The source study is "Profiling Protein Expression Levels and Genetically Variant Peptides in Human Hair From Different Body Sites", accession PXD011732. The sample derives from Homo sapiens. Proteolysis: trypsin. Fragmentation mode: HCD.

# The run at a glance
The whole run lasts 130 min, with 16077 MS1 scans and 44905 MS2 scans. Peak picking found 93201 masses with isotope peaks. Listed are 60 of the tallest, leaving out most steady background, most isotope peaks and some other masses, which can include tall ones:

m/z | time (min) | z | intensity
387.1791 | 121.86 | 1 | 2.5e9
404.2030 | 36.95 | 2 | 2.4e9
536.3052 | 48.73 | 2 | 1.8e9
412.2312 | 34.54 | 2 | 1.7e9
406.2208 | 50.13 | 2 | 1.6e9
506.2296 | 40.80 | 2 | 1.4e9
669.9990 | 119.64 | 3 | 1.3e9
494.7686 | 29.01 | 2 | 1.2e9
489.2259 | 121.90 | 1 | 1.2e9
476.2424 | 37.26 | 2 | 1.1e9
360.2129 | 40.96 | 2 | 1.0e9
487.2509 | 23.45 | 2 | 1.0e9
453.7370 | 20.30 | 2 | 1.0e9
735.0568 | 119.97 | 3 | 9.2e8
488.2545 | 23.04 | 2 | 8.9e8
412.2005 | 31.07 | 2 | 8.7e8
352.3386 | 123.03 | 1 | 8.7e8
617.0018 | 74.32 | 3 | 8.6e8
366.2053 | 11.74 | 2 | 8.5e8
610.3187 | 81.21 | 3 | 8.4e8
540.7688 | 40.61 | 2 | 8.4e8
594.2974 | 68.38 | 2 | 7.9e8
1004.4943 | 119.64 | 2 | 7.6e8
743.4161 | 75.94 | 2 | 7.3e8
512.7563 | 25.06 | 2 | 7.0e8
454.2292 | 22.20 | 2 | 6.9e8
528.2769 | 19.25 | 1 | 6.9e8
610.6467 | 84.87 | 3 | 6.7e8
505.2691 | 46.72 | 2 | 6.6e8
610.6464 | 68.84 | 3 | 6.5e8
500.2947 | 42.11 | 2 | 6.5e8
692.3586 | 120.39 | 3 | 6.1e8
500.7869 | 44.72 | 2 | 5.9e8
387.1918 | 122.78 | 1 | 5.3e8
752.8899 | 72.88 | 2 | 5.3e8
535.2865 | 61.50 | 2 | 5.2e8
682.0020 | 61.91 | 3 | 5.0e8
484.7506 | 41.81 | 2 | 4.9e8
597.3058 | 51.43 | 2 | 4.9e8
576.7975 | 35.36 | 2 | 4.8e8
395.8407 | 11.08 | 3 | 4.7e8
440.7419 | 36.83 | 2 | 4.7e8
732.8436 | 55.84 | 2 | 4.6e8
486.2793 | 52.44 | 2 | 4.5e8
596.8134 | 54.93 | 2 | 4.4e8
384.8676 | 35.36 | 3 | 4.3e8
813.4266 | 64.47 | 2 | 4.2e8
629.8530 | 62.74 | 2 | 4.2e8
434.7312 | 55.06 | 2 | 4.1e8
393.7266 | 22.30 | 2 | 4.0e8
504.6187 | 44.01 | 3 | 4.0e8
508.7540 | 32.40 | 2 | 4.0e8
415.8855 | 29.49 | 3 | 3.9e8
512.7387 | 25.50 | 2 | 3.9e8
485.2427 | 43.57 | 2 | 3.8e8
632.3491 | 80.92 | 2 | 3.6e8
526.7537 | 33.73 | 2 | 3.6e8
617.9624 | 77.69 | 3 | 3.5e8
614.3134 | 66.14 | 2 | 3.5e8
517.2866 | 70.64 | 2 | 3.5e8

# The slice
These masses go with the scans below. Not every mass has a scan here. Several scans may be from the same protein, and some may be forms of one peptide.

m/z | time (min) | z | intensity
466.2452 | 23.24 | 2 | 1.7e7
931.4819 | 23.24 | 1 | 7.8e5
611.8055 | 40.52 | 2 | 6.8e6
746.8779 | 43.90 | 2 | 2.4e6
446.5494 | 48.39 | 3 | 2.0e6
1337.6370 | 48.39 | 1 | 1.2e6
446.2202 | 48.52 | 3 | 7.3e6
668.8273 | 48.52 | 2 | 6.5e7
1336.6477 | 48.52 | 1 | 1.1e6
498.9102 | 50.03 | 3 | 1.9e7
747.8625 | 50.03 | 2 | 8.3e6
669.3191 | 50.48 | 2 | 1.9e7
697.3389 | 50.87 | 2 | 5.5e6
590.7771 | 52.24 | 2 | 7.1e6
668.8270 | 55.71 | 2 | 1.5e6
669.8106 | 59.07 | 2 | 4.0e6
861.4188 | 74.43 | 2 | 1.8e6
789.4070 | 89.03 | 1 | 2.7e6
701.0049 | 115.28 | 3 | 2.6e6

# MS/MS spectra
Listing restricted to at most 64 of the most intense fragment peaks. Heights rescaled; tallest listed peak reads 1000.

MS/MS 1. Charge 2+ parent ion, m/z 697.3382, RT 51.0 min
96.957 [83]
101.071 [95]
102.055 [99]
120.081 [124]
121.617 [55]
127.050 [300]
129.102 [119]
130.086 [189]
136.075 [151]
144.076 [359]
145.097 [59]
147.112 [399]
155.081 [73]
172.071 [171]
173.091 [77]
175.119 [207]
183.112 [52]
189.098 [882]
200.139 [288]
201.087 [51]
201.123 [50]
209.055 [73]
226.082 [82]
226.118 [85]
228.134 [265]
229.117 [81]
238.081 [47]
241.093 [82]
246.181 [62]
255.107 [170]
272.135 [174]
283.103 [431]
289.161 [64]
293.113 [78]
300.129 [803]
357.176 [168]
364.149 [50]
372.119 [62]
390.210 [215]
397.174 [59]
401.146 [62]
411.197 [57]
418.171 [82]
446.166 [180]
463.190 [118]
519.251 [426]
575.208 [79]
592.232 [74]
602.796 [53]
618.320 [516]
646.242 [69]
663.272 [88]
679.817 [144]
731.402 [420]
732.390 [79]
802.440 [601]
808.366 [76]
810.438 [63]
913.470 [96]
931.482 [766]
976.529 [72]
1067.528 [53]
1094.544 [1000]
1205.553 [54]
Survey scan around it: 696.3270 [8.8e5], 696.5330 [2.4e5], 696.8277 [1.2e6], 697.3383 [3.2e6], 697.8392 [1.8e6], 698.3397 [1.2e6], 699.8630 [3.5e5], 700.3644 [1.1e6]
Candidates, best first:
1. (cam)-NQYEALVETNR 0.75
Source protein: Keratin, type I cuticular Ha3-II (KRT33B, Q14525) (or a close relative), if the peptide is right
Assigned peaks:
ion	m/z
immonium Q	101.071
immonium E	102.055
immonium Y	136.075
a1	144.076
b1	172.071
internal EA-CO	173.091
y1	175.119
internal EA	201.087
internal VE-CO	201.123
internal VE	229.117
a2	272.135
b2-NH3	283.103
y2	289.161
internal YE	293.113
b2	300.129
internal YEA	364.149
y3	390.210
b3-NH3	446.166
b3	463.190
y4	519.251
b4-NH3	575.208
b4	592.232
y10-H2O²⁺	602.796
y5	618.320
b5-NH3	646.242
b5	663.272
y6	731.402
y7	802.440
y8-H2O	913.470
y8	931.482
y9	1094.544

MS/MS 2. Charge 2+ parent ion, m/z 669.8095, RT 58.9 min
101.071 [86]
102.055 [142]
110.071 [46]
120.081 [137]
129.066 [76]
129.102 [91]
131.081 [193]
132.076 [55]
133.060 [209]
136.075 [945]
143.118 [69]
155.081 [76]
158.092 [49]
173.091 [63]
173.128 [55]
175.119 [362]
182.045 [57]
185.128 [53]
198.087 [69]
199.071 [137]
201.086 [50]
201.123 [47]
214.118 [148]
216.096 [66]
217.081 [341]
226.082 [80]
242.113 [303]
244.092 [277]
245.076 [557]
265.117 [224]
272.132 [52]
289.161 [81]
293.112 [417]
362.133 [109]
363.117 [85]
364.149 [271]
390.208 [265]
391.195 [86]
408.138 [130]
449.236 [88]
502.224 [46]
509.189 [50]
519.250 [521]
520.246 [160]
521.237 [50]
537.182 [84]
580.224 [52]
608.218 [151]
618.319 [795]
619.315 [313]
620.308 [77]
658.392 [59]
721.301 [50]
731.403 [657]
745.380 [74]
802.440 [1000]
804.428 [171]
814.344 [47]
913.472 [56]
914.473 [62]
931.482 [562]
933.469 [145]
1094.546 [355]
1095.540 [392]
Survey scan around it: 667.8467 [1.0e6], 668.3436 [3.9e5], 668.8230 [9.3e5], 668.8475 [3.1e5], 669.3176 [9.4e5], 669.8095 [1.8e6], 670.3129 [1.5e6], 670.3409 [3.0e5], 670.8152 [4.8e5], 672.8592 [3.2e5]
Candidates, best first:
1. N(deam)Q(deam)YEALVETNR 0.99
Source protein: Keratin, type I cuticular Ha3-II (KRT33B, Q14525) (or a close relative)
Assigned peaks:
ion	m/z
immonium E	102.055
immonium Y	136.075
y1-NH3	158.092
internal EA-CO	173.091
y1	175.119
internal AL	185.128
internal TN-H2O	198.087
internal EA	201.086
internal TN	216.096
a2	217.081
b2	245.076
internal Q(deam)Y-CO	265.117
y2-NH3	272.132
y2	289.161
internal Q(deam)Y	293.112
internal YEA	364.149
y3	390.208
b3	408.138
y4-NH3	502.224
a4	509.189
y4	519.250
b4	537.182
a5	580.224
b5	608.218
y5	618.319
b6	721.301
y6	731.403
y7	802.440
y8-H2O	913.472
y8-H2O M+1	914.473
y8	931.482
y9	1094.546
y9 M+1	1095.540

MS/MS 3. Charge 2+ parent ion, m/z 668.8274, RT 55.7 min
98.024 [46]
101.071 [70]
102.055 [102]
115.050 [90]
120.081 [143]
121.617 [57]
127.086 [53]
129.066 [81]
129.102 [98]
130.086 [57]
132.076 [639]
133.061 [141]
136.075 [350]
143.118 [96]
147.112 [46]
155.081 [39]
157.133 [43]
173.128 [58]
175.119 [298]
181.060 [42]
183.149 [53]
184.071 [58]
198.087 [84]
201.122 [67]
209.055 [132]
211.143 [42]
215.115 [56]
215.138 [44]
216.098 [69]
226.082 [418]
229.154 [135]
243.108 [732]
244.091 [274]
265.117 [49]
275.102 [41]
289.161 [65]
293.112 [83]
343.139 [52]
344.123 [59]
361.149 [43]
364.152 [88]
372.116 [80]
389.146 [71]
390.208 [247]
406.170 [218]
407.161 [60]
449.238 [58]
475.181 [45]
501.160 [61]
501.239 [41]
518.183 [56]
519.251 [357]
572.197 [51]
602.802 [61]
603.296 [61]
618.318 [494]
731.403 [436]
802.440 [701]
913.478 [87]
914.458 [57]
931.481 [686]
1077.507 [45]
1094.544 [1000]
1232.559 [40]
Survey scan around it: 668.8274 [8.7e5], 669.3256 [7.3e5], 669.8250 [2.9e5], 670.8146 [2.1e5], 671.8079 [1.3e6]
Compared with scan 2, the neutral mass is about 1.96 Da lighter. Recurring here: scan 2's y2, y3, y4, y5, y6, y7, y8 and y9. Shifted by that mass: scan 2's b2 to 243.108, b3 to 406.170.
Candidates, best first:
1. NQYEALVETNR 0.99
Source protein: Keratin, type I cuticular Ha3-II (KRT33B, Q14525) (or a close relative)
Assigned peaks:
ion	m/z
immonium Q	101.071
immonium E	102.055
immonium Y	136.075
y1	175.119
internal TN-H2O	198.087
a2	215.115
internal TN	216.098
b2-NH3	226.082
b2	243.108
internal YE-CO	265.117
internal YE-H2O	275.102
y2	289.161
internal YE	293.112
internal YEA	364.152
b3-NH3	389.146
y3	390.208
b3	406.170
y4-H2O	501.239
b4-NH3	518.183
y4	519.251
y10-H2O²⁺	602.802
y10-NH3²⁺	603.296
y5	618.318
y6	731.403
y7	802.440
y8-H2O	913.478
y8-NH3	914.458
y8	931.481
y9	1094.544

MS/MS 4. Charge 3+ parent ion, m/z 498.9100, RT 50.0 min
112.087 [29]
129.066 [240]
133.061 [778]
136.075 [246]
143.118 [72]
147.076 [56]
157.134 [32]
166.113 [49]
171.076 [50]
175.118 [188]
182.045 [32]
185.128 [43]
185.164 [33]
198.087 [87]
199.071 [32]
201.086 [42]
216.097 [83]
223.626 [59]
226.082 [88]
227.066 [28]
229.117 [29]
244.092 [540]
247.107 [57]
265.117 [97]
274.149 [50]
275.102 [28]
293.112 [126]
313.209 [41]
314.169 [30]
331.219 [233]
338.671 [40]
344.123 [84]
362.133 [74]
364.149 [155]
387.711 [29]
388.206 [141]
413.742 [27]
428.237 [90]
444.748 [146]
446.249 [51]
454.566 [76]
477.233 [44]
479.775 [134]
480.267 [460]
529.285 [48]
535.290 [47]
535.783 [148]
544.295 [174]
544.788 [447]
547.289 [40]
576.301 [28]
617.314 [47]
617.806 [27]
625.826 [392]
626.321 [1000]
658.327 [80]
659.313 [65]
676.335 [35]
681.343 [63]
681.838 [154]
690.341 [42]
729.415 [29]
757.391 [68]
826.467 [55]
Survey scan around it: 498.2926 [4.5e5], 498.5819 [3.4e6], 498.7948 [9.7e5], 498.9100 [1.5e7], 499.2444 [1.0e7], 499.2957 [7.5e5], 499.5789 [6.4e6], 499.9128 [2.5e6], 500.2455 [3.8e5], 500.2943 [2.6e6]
Candidates, best first:
1. N(deam)QYEALVETN(deam)RR 0.95
Source protein: Keratin, type I cuticular Ha3-II (KRT33B, Q14525) (or a close relative)
Assigned peaks:
ion	m/z
immonium R-NH3	112.087
immonium Y	136.075
internal AL-CO	157.134
y2²⁺	166.113
y1	175.118
internal AL	185.128
internal EA	201.086
a2	216.097
y3²⁺	223.626
b2-H2O	226.082
b2-NH3	227.066
internal VE	229.117
b2	244.092
internal YE-CO	265.117
y4²⁺	274.149
internal YE-H2O	275.102
internal YE	293.112
y2-H2O	313.209
internal EAL	314.169
y2	331.219
y5²⁺	338.671
internal YEA	364.149
y6²⁺	388.206
y3-H2O	428.237
y7²⁺	444.748
y3	446.249
internal YEAL	477.233
y8²⁺	480.267
y4-H2O	529.285
y9-H2O²⁺	535.783
y9²⁺	544.788
y4	547.289
y10-H2O²⁺	617.314
y10-NH3²⁺	617.806
y10²⁺	626.321
y5-H2O	658.327
y5-NH3	659.313
y5	676.335
y11-H2O²⁺	681.343
y11-NH3²⁺	681.838
y11²⁺	690.341
y6-H2O	757.391

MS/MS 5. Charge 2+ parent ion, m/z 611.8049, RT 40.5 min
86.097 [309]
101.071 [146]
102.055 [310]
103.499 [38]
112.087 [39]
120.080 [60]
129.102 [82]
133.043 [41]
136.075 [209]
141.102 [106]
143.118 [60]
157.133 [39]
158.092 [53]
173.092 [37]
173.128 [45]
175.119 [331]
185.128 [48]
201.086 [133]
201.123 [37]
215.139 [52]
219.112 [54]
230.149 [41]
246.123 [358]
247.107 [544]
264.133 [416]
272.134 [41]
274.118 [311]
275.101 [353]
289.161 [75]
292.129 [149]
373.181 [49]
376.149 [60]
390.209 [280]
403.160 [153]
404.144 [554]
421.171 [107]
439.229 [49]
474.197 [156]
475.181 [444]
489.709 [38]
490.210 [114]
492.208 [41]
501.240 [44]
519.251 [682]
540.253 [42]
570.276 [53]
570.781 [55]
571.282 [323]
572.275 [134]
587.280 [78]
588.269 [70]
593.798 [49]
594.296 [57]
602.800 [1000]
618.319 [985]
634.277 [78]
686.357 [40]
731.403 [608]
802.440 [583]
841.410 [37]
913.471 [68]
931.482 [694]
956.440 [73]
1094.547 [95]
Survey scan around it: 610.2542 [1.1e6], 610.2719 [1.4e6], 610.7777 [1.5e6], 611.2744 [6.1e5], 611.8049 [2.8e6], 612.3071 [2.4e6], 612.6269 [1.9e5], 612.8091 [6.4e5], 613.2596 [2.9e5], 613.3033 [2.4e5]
Compared with scan 3, the neutral mass is about 114.05 Da lighter. Shared peaks include scan 3's y2, y3, y4, y5, y6, y7, y8 and y9. Shifted by that mass: that scan's b3 to 292.129 (b2 here).
Candidates, best first:
1. QYEALVETNR 0.99
Source protein: Keratin, type I cuticular Ha3-II (KRT33B, Q14525) (or a close relative)
Assigned peaks:
ion	m/z
immonium L/I	86.097
a1	101.071
immonium E	102.055
immonium R-NH3	112.087
immonium Y	136.075
internal AL-CO	157.133
y1-NH3	158.092
internal EA-CO	173.092
y1	175.119
internal AL	185.128
internal EA	201.086
a2	264.133
y2-NH3	272.134
b2-H2O	274.118
b2-NH3	275.101
y2	289.161
b2	292.129
y3-NH3	373.181
y3	390.209
b3-H2O	403.160
b3-NH3	404.144
b3	421.171
b4-H2O	474.197
b4-NH3	475.181
b4	492.208
y4-H2O	501.240
y4	519.251
b5-H2O	587.280
b5-NH3	588.269
precursor-H2O²⁺	602.800
y5	618.319
y6	731.403
y7	802.440
y8-H2O	913.471
y8	931.482
y9	1094.547

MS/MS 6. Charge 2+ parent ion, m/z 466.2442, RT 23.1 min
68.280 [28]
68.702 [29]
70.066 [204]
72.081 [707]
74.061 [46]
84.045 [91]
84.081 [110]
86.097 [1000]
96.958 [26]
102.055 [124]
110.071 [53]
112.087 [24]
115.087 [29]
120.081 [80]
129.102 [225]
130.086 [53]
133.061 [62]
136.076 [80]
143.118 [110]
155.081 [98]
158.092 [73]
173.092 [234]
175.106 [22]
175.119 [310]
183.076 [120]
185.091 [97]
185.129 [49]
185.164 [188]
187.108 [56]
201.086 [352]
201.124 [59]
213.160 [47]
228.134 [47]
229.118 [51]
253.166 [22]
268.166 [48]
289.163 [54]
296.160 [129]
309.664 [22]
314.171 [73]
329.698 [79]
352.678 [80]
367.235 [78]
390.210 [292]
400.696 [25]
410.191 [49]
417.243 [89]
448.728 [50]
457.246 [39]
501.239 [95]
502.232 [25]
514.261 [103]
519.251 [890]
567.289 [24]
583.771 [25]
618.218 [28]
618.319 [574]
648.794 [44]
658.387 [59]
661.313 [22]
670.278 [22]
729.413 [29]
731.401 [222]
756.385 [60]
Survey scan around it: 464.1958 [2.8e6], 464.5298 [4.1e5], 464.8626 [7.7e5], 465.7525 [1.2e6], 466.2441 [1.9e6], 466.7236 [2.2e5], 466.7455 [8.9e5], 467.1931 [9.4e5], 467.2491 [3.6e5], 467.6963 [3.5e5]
Relative to scan 5, this peptide measures about 291.12 Da lighter. Shared peaks include that scan's y1, y2, y3, y4, y5 and y6. Moved by the same mass: scan 5's b4 to 201.086 (b2 here).
Candidates, best first:
1. EALVETNR 0.99
Source protein: Keratin, type I cuticular Ha3-II (KRT33B, Q14525) (or a close relative)
Assigned peaks:
ion	m/z
immonium V	72.081
immonium T	74.061
immonium E-H2O	84.045
immonium L/I	86.097
a1	102.055
immonium R-NH3	112.087
y1-NH3	158.092
a2	173.092
y1	175.119
b2-H2O	183.076
internal AL	185.129
internal LV-CO	185.164
b2	201.086
internal VE-CO	201.124
internal LV	213.160
internal VE	229.118
y2	289.163
b3-H2O	296.160
y5²⁺	309.664
b3	314.171
y3	390.210
y4-H2O	501.239
y4	519.251
y5	618.319
y6	731.401

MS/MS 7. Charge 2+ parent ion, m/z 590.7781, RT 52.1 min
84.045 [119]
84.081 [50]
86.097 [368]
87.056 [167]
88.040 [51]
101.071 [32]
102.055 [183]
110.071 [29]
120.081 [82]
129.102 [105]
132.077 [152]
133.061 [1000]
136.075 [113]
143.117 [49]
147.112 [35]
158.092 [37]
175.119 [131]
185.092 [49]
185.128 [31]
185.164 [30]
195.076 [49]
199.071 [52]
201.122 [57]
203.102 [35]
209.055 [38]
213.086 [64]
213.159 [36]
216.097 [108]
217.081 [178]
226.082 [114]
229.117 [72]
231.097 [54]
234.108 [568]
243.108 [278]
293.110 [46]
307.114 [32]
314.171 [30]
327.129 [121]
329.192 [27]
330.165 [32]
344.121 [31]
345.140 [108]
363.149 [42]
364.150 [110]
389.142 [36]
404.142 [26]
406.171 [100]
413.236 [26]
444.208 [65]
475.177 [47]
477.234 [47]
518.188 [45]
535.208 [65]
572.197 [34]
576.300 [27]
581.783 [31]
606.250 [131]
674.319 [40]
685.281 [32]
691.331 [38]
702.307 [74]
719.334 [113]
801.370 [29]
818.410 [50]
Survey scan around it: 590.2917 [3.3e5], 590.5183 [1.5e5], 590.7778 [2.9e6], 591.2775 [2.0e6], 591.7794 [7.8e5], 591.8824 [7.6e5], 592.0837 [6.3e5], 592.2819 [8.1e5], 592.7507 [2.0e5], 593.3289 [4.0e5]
Compared with scan 3, the neutral mass is about 156.10 Da lighter. The peaks in common include scan 3's b2 and b3. Shifted by that mass: scan 3's y2 to 133.061 (y1 here), y3 to 234.108 (y2 here), y4 to 363.149 (y3 here).
Candidates, best first:
1. NQYEALVETN 0.99
Source protein: Keratin, type I cuticular Ha3-II (KRT33B, Q14525) (or a close relative)
Assigned peaks:
ion	m/z
immonium E-H2O	84.045
immonium L/I	86.097
a1	87.056
immonium Q	101.071
immonium E	102.055
y1	133.061
immonium Y	136.075
internal AL	185.128
internal LV-CO	185.164
internal VE-CO	201.122
internal ET-CO	203.102
internal ET-H2O	213.086
internal LV	213.159
y2-H2O	216.097
y2-NH3	217.081
b2-NH3	226.082
internal VE	229.117
internal ET	231.097
y2	234.108
b2	243.108
internal YE	293.110
internal EAL	314.171
internal VET	330.165
y3-H2O	345.140
y3	363.149
internal YEA	364.150
b3-NH3	389.142
b3	406.171
internal EALV	413.236
y4-H2O	444.208
internal YEAL	477.234
b4-NH3	518.188
b4	535.208
b5	606.250
b6-NH3	702.307
b6	719.334
b7-NH3	801.370

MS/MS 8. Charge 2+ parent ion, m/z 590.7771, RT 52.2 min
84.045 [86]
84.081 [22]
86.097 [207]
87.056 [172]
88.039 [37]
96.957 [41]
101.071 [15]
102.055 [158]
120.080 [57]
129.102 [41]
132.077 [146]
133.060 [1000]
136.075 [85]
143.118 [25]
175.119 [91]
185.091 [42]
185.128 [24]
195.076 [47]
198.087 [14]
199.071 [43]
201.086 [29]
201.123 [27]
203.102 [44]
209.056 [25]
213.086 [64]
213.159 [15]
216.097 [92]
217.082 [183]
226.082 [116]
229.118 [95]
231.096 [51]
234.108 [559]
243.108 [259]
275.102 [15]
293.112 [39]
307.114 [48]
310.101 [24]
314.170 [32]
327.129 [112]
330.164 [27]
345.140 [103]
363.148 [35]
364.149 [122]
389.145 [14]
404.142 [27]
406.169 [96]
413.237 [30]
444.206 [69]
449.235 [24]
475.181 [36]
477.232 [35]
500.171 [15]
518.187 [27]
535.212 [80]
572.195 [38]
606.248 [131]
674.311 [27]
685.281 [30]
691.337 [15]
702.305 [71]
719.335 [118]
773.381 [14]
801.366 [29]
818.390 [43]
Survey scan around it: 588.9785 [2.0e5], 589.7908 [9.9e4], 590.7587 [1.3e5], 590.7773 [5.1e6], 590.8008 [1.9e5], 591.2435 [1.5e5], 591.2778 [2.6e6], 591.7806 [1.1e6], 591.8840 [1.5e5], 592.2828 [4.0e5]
Same precursor as scan 7 and at about the same time. Shared peaks include that scan's b2, b3, b4, b5, b6, y1, y2 and y3.
Candidates, best first:
1. NQYEALVETN 0.99
Source protein: Keratin, type I cuticular Ha3-II (KRT33B, Q14525) (or a close relative)
Assigned peaks:
ion	m/z
immonium E-H2O	84.045
immonium L/I	86.097
a1	87.056
immonium Q	101.071
immonium E	102.055
y1	133.060
immonium Y	136.075
internal AL	185.128
internal EA	201.086
internal VE-CO	201.123
internal ET-CO	203.102
internal ET-H2O	213.086
internal LV	213.159
y2-H2O	216.097
y2-NH3	217.082
b2-NH3	226.082
internal VE	229.118
internal ET	231.096
y2	234.108
b2	243.108
internal YE-H2O	275.102
internal YE	293.112
internal EAL	314.170
internal VET	330.164
y3-H2O	345.140
y3	363.148
internal YEA	364.149
b3-NH3	389.145
b3	406.169
internal EALV	413.237
y4-H2O	444.206
internal YEAL	477.232
b4-NH3	518.187
b4	535.212
b5	606.248
a6	691.337
b6-NH3	702.305
b6	719.335
b7-NH3	801.366
b7	818.390

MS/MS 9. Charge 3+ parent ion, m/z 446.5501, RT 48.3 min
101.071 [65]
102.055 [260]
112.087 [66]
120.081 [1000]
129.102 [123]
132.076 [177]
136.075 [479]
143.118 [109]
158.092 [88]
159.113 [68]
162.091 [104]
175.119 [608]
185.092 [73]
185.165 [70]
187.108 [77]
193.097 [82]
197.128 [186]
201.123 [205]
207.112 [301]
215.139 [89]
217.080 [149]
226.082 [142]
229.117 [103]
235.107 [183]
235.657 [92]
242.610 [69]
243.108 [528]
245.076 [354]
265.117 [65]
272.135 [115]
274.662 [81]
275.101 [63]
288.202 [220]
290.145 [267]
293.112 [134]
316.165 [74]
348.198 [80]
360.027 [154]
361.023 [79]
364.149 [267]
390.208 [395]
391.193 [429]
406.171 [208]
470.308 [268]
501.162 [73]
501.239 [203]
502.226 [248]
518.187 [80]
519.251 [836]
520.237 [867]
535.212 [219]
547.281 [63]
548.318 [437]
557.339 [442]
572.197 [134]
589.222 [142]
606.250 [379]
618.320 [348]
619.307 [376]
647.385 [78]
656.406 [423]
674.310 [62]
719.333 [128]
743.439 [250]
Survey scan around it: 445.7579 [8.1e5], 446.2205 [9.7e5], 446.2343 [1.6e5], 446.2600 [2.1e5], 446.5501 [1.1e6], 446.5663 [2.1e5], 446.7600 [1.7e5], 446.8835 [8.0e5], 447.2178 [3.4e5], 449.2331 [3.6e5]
Against scan 3, this peptide measures about 0.99 Da heavier. Recurring here: scan 3's b2, b3 and y1. Moved by the same mass: that scan's y2 to 290.145, y3 to 391.193, y4 to 520.237, y5 to 619.307.
Candidates, best first:
1. NQYEALVETN(deam)R 0.95
Source protein: Keratin, type I cuticular Ha3-II (KRT33B, Q14525) (or a close relative)
Assigned peaks:
ion	m/z
immonium Q	101.071
immonium E	102.055
immonium R-NH3	112.087
immonium Y	136.075
y1-NH3	158.092
y1	175.119
b2-NH3	226.082
b2	243.108
y2-H2O	272.135
y2	290.145
internal YEA	364.149
y3	391.193
b3	406.171
y4-H2O	502.226
b4-NH3	518.187
y4	520.237
b4	535.212
b5-NH3	589.222
b5	606.250
y5	619.307
b6	719.333

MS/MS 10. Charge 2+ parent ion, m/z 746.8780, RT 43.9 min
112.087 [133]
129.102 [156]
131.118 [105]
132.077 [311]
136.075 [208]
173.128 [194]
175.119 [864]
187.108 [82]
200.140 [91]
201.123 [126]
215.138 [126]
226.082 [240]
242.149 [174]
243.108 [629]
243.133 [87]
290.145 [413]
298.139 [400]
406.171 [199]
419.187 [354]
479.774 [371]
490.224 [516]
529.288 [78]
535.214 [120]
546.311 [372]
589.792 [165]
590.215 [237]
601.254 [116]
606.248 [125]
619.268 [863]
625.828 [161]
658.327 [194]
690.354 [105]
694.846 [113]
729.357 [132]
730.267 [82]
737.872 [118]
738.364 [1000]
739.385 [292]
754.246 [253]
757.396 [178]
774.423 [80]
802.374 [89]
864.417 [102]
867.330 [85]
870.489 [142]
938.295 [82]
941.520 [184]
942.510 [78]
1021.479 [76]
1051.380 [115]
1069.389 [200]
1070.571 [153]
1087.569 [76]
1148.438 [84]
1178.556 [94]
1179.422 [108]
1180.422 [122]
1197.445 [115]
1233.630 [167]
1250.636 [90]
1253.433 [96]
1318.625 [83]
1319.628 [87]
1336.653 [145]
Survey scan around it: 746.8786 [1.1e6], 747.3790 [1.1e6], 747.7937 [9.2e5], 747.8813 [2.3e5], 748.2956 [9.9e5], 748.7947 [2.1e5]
Relative to scan 3, this peptide measures about 156.10 Da heavier. Shared peaks include that scan's b2, b3 and y1. Moved by the same mass: that scan's y3 to 546.311 (y4 here), y5 to 774.423 (y6 here), y8 to 1087.569 (y9 here), y9 to 1250.636 (y10 here).
Candidates, best first:
1. NQYEALVETNRR 0.99
Source protein: Keratin, type I cuticular Ha3-II (KRT33B, Q14525) (or a close relative)
Assigned peaks:
ion	m/z
immonium R-NH3	112.087
immonium Y	136.075
y1	175.119
b2-NH3	226.082
b2	243.108
b3	406.171
y8²⁺	479.774
y4-NH3	529.288
b4	535.214
y4	546.311
b5	606.248
y10²⁺	625.828
y5-NH3	658.327
precursor-H2O²⁺	737.872
precursor-NH3²⁺	738.364
y6-NH3	757.396
y6	774.423
y7-NH3	870.489
y8-NH3	941.520
y9-NH3	1070.571
y9	1087.569
y10-NH3	1233.630
y10	1250.636
b11	1318.625
b11 M+1	1319.628

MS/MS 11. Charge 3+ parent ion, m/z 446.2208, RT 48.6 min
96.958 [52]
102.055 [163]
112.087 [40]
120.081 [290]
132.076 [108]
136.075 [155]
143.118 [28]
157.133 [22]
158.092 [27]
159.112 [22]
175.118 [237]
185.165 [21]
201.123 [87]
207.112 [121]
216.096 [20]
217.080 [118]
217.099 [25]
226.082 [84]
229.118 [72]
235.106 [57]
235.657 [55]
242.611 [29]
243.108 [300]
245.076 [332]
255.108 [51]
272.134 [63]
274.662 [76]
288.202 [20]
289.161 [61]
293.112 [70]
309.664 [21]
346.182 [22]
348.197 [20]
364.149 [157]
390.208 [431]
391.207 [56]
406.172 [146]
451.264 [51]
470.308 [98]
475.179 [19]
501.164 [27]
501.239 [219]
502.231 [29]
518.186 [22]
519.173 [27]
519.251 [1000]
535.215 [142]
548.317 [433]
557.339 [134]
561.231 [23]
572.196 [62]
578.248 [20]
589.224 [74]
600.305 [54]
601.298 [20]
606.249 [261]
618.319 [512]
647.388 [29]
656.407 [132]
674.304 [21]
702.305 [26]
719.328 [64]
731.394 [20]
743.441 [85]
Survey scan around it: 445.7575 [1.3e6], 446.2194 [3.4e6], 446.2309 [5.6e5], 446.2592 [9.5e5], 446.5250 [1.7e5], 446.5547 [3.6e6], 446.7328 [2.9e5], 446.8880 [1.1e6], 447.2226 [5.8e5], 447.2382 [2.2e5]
The same neutral mass as scan 3, at another charge, but 7 min earlier. Recurring here: that scan's b2, b3, y1, y2, y3, y4 and y5.
Candidates, best first:
1. NQYEALVETNR 0.99
Source protein: Keratin, type I cuticular Ha3-II (KRT33B, Q14525) (or a close relative)
Assigned peaks:
ion	m/z
immonium E	102.055
immonium R-NH3	112.087
immonium Y	136.075
y1-NH3	158.092
y1	175.118
internal VE-CO	201.123
internal TN	216.096
b2-NH3	226.082
internal VE	229.118
b2	243.108
y2-NH3	272.134
y2	289.161
internal YE	293.112
y5²⁺	309.664
internal YEA	364.149
y3	390.208
b3	406.172
y4-H2O	501.239
b4-NH3	518.186
y4	519.251
b4	535.215
b5-NH3	589.224
y5-H2O	600.305
y5-NH3	601.298
b5	606.249
y5	618.319
b6-NH3	702.305
b6	719.328

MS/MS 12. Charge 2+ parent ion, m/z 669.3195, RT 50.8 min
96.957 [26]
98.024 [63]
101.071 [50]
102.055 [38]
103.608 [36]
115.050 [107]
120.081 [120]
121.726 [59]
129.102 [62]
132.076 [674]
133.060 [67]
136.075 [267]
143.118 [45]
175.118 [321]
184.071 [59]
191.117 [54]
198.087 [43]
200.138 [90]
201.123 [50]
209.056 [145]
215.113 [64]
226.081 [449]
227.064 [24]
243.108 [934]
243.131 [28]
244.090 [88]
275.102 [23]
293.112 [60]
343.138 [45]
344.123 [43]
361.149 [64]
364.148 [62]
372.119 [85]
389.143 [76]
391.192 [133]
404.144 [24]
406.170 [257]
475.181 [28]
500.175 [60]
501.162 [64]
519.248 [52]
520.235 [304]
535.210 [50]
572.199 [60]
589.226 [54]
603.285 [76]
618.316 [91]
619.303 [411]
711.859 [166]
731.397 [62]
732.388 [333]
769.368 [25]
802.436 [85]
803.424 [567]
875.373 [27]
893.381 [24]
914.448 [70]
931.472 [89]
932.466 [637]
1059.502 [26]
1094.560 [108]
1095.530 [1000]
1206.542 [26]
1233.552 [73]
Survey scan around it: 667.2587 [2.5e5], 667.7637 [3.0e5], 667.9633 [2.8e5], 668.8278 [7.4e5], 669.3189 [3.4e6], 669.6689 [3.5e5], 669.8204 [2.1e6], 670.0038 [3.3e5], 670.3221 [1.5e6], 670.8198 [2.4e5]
The same neutral mass as scan 9, in a different charge state, but 2 min later. Recurring here: that scan's b2, b3, b4, y1, y3, y4 and y5.
Candidates, best first:
1. NQYEALVETN(deam)R 0.98
Source protein: Keratin, type I cuticular Ha3-II (KRT33B, Q14525) (or a close relative)
Assigned peaks:
ion	m/z
immonium Q	101.071
immonium E	102.055
immonium Y	136.075
y1	175.118
a2	215.113
b2-NH3	226.081
b2	243.108
internal YE-H2O	275.102
internal YE	293.112
internal YEA	364.148
b3-NH3	389.143
y3	391.192
b3	406.170
y4	520.235
b4	535.210
b5-NH3	589.226
y5	619.303
y6	732.388
y7	803.424
y8-H2O	914.448
y8	932.466
y9	1095.530

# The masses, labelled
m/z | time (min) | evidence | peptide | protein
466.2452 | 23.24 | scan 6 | EALVETNR | KRT33B (or a close relative)
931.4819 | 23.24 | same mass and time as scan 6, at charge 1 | EALVETNR | KRT33B (or a close relative)
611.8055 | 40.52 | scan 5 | QYEALVETNR | KRT33B (or a close relative)
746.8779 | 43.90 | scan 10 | NQYEALVETNRR | KRT33B (or a close relative)
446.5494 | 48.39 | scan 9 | NQYEALVETN(deam)R | KRT33B (or a close relative)
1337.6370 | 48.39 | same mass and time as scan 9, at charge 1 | NQYEALVETN(deam)R | KRT33B (or a close relative)
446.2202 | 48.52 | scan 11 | NQYEALVETNR | KRT33B (or a close relative)
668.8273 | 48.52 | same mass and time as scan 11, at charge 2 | NQYEALVETNR | KRT33B (or a close relative)
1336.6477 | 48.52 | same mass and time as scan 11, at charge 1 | NQYEALVETNR | KRT33B (or a close relative)
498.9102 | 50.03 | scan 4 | N(deam)QYEALVETN(deam)RR | KRT33B (or a close relative)
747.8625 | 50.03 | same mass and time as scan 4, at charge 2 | N(deam)QYEALVETN(deam)RR | KRT33B (or a close relative)
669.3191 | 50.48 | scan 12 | NQYEALVETN(deam)R | KRT33B (or a close relative)
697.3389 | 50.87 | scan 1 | (cam)-NQYEALVETNR (uncertain) | KRT33B (or a close relative), if the peptide is right
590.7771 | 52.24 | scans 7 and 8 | NQYEALVETN | KRT33B (or a close relative)
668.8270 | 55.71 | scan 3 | NQYEALVETNR | KRT33B (or a close relative)
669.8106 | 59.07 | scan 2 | N(deam)Q(deam)YEALVETNR | KRT33B (or a close relative)
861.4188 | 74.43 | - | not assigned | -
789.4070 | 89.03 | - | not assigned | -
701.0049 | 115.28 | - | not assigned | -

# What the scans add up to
- Scans 2, 3, 4, 5, 6, 7, 8, 9, 10, 11 and 12: 5 peptides of Keratin, type I cuticular Ha3-II (KRT33B, Q14525). These scans cover residues 230-241 of its 404 residues. 2 of the peptides could also come from a close relative. Scan 1 may belong here too.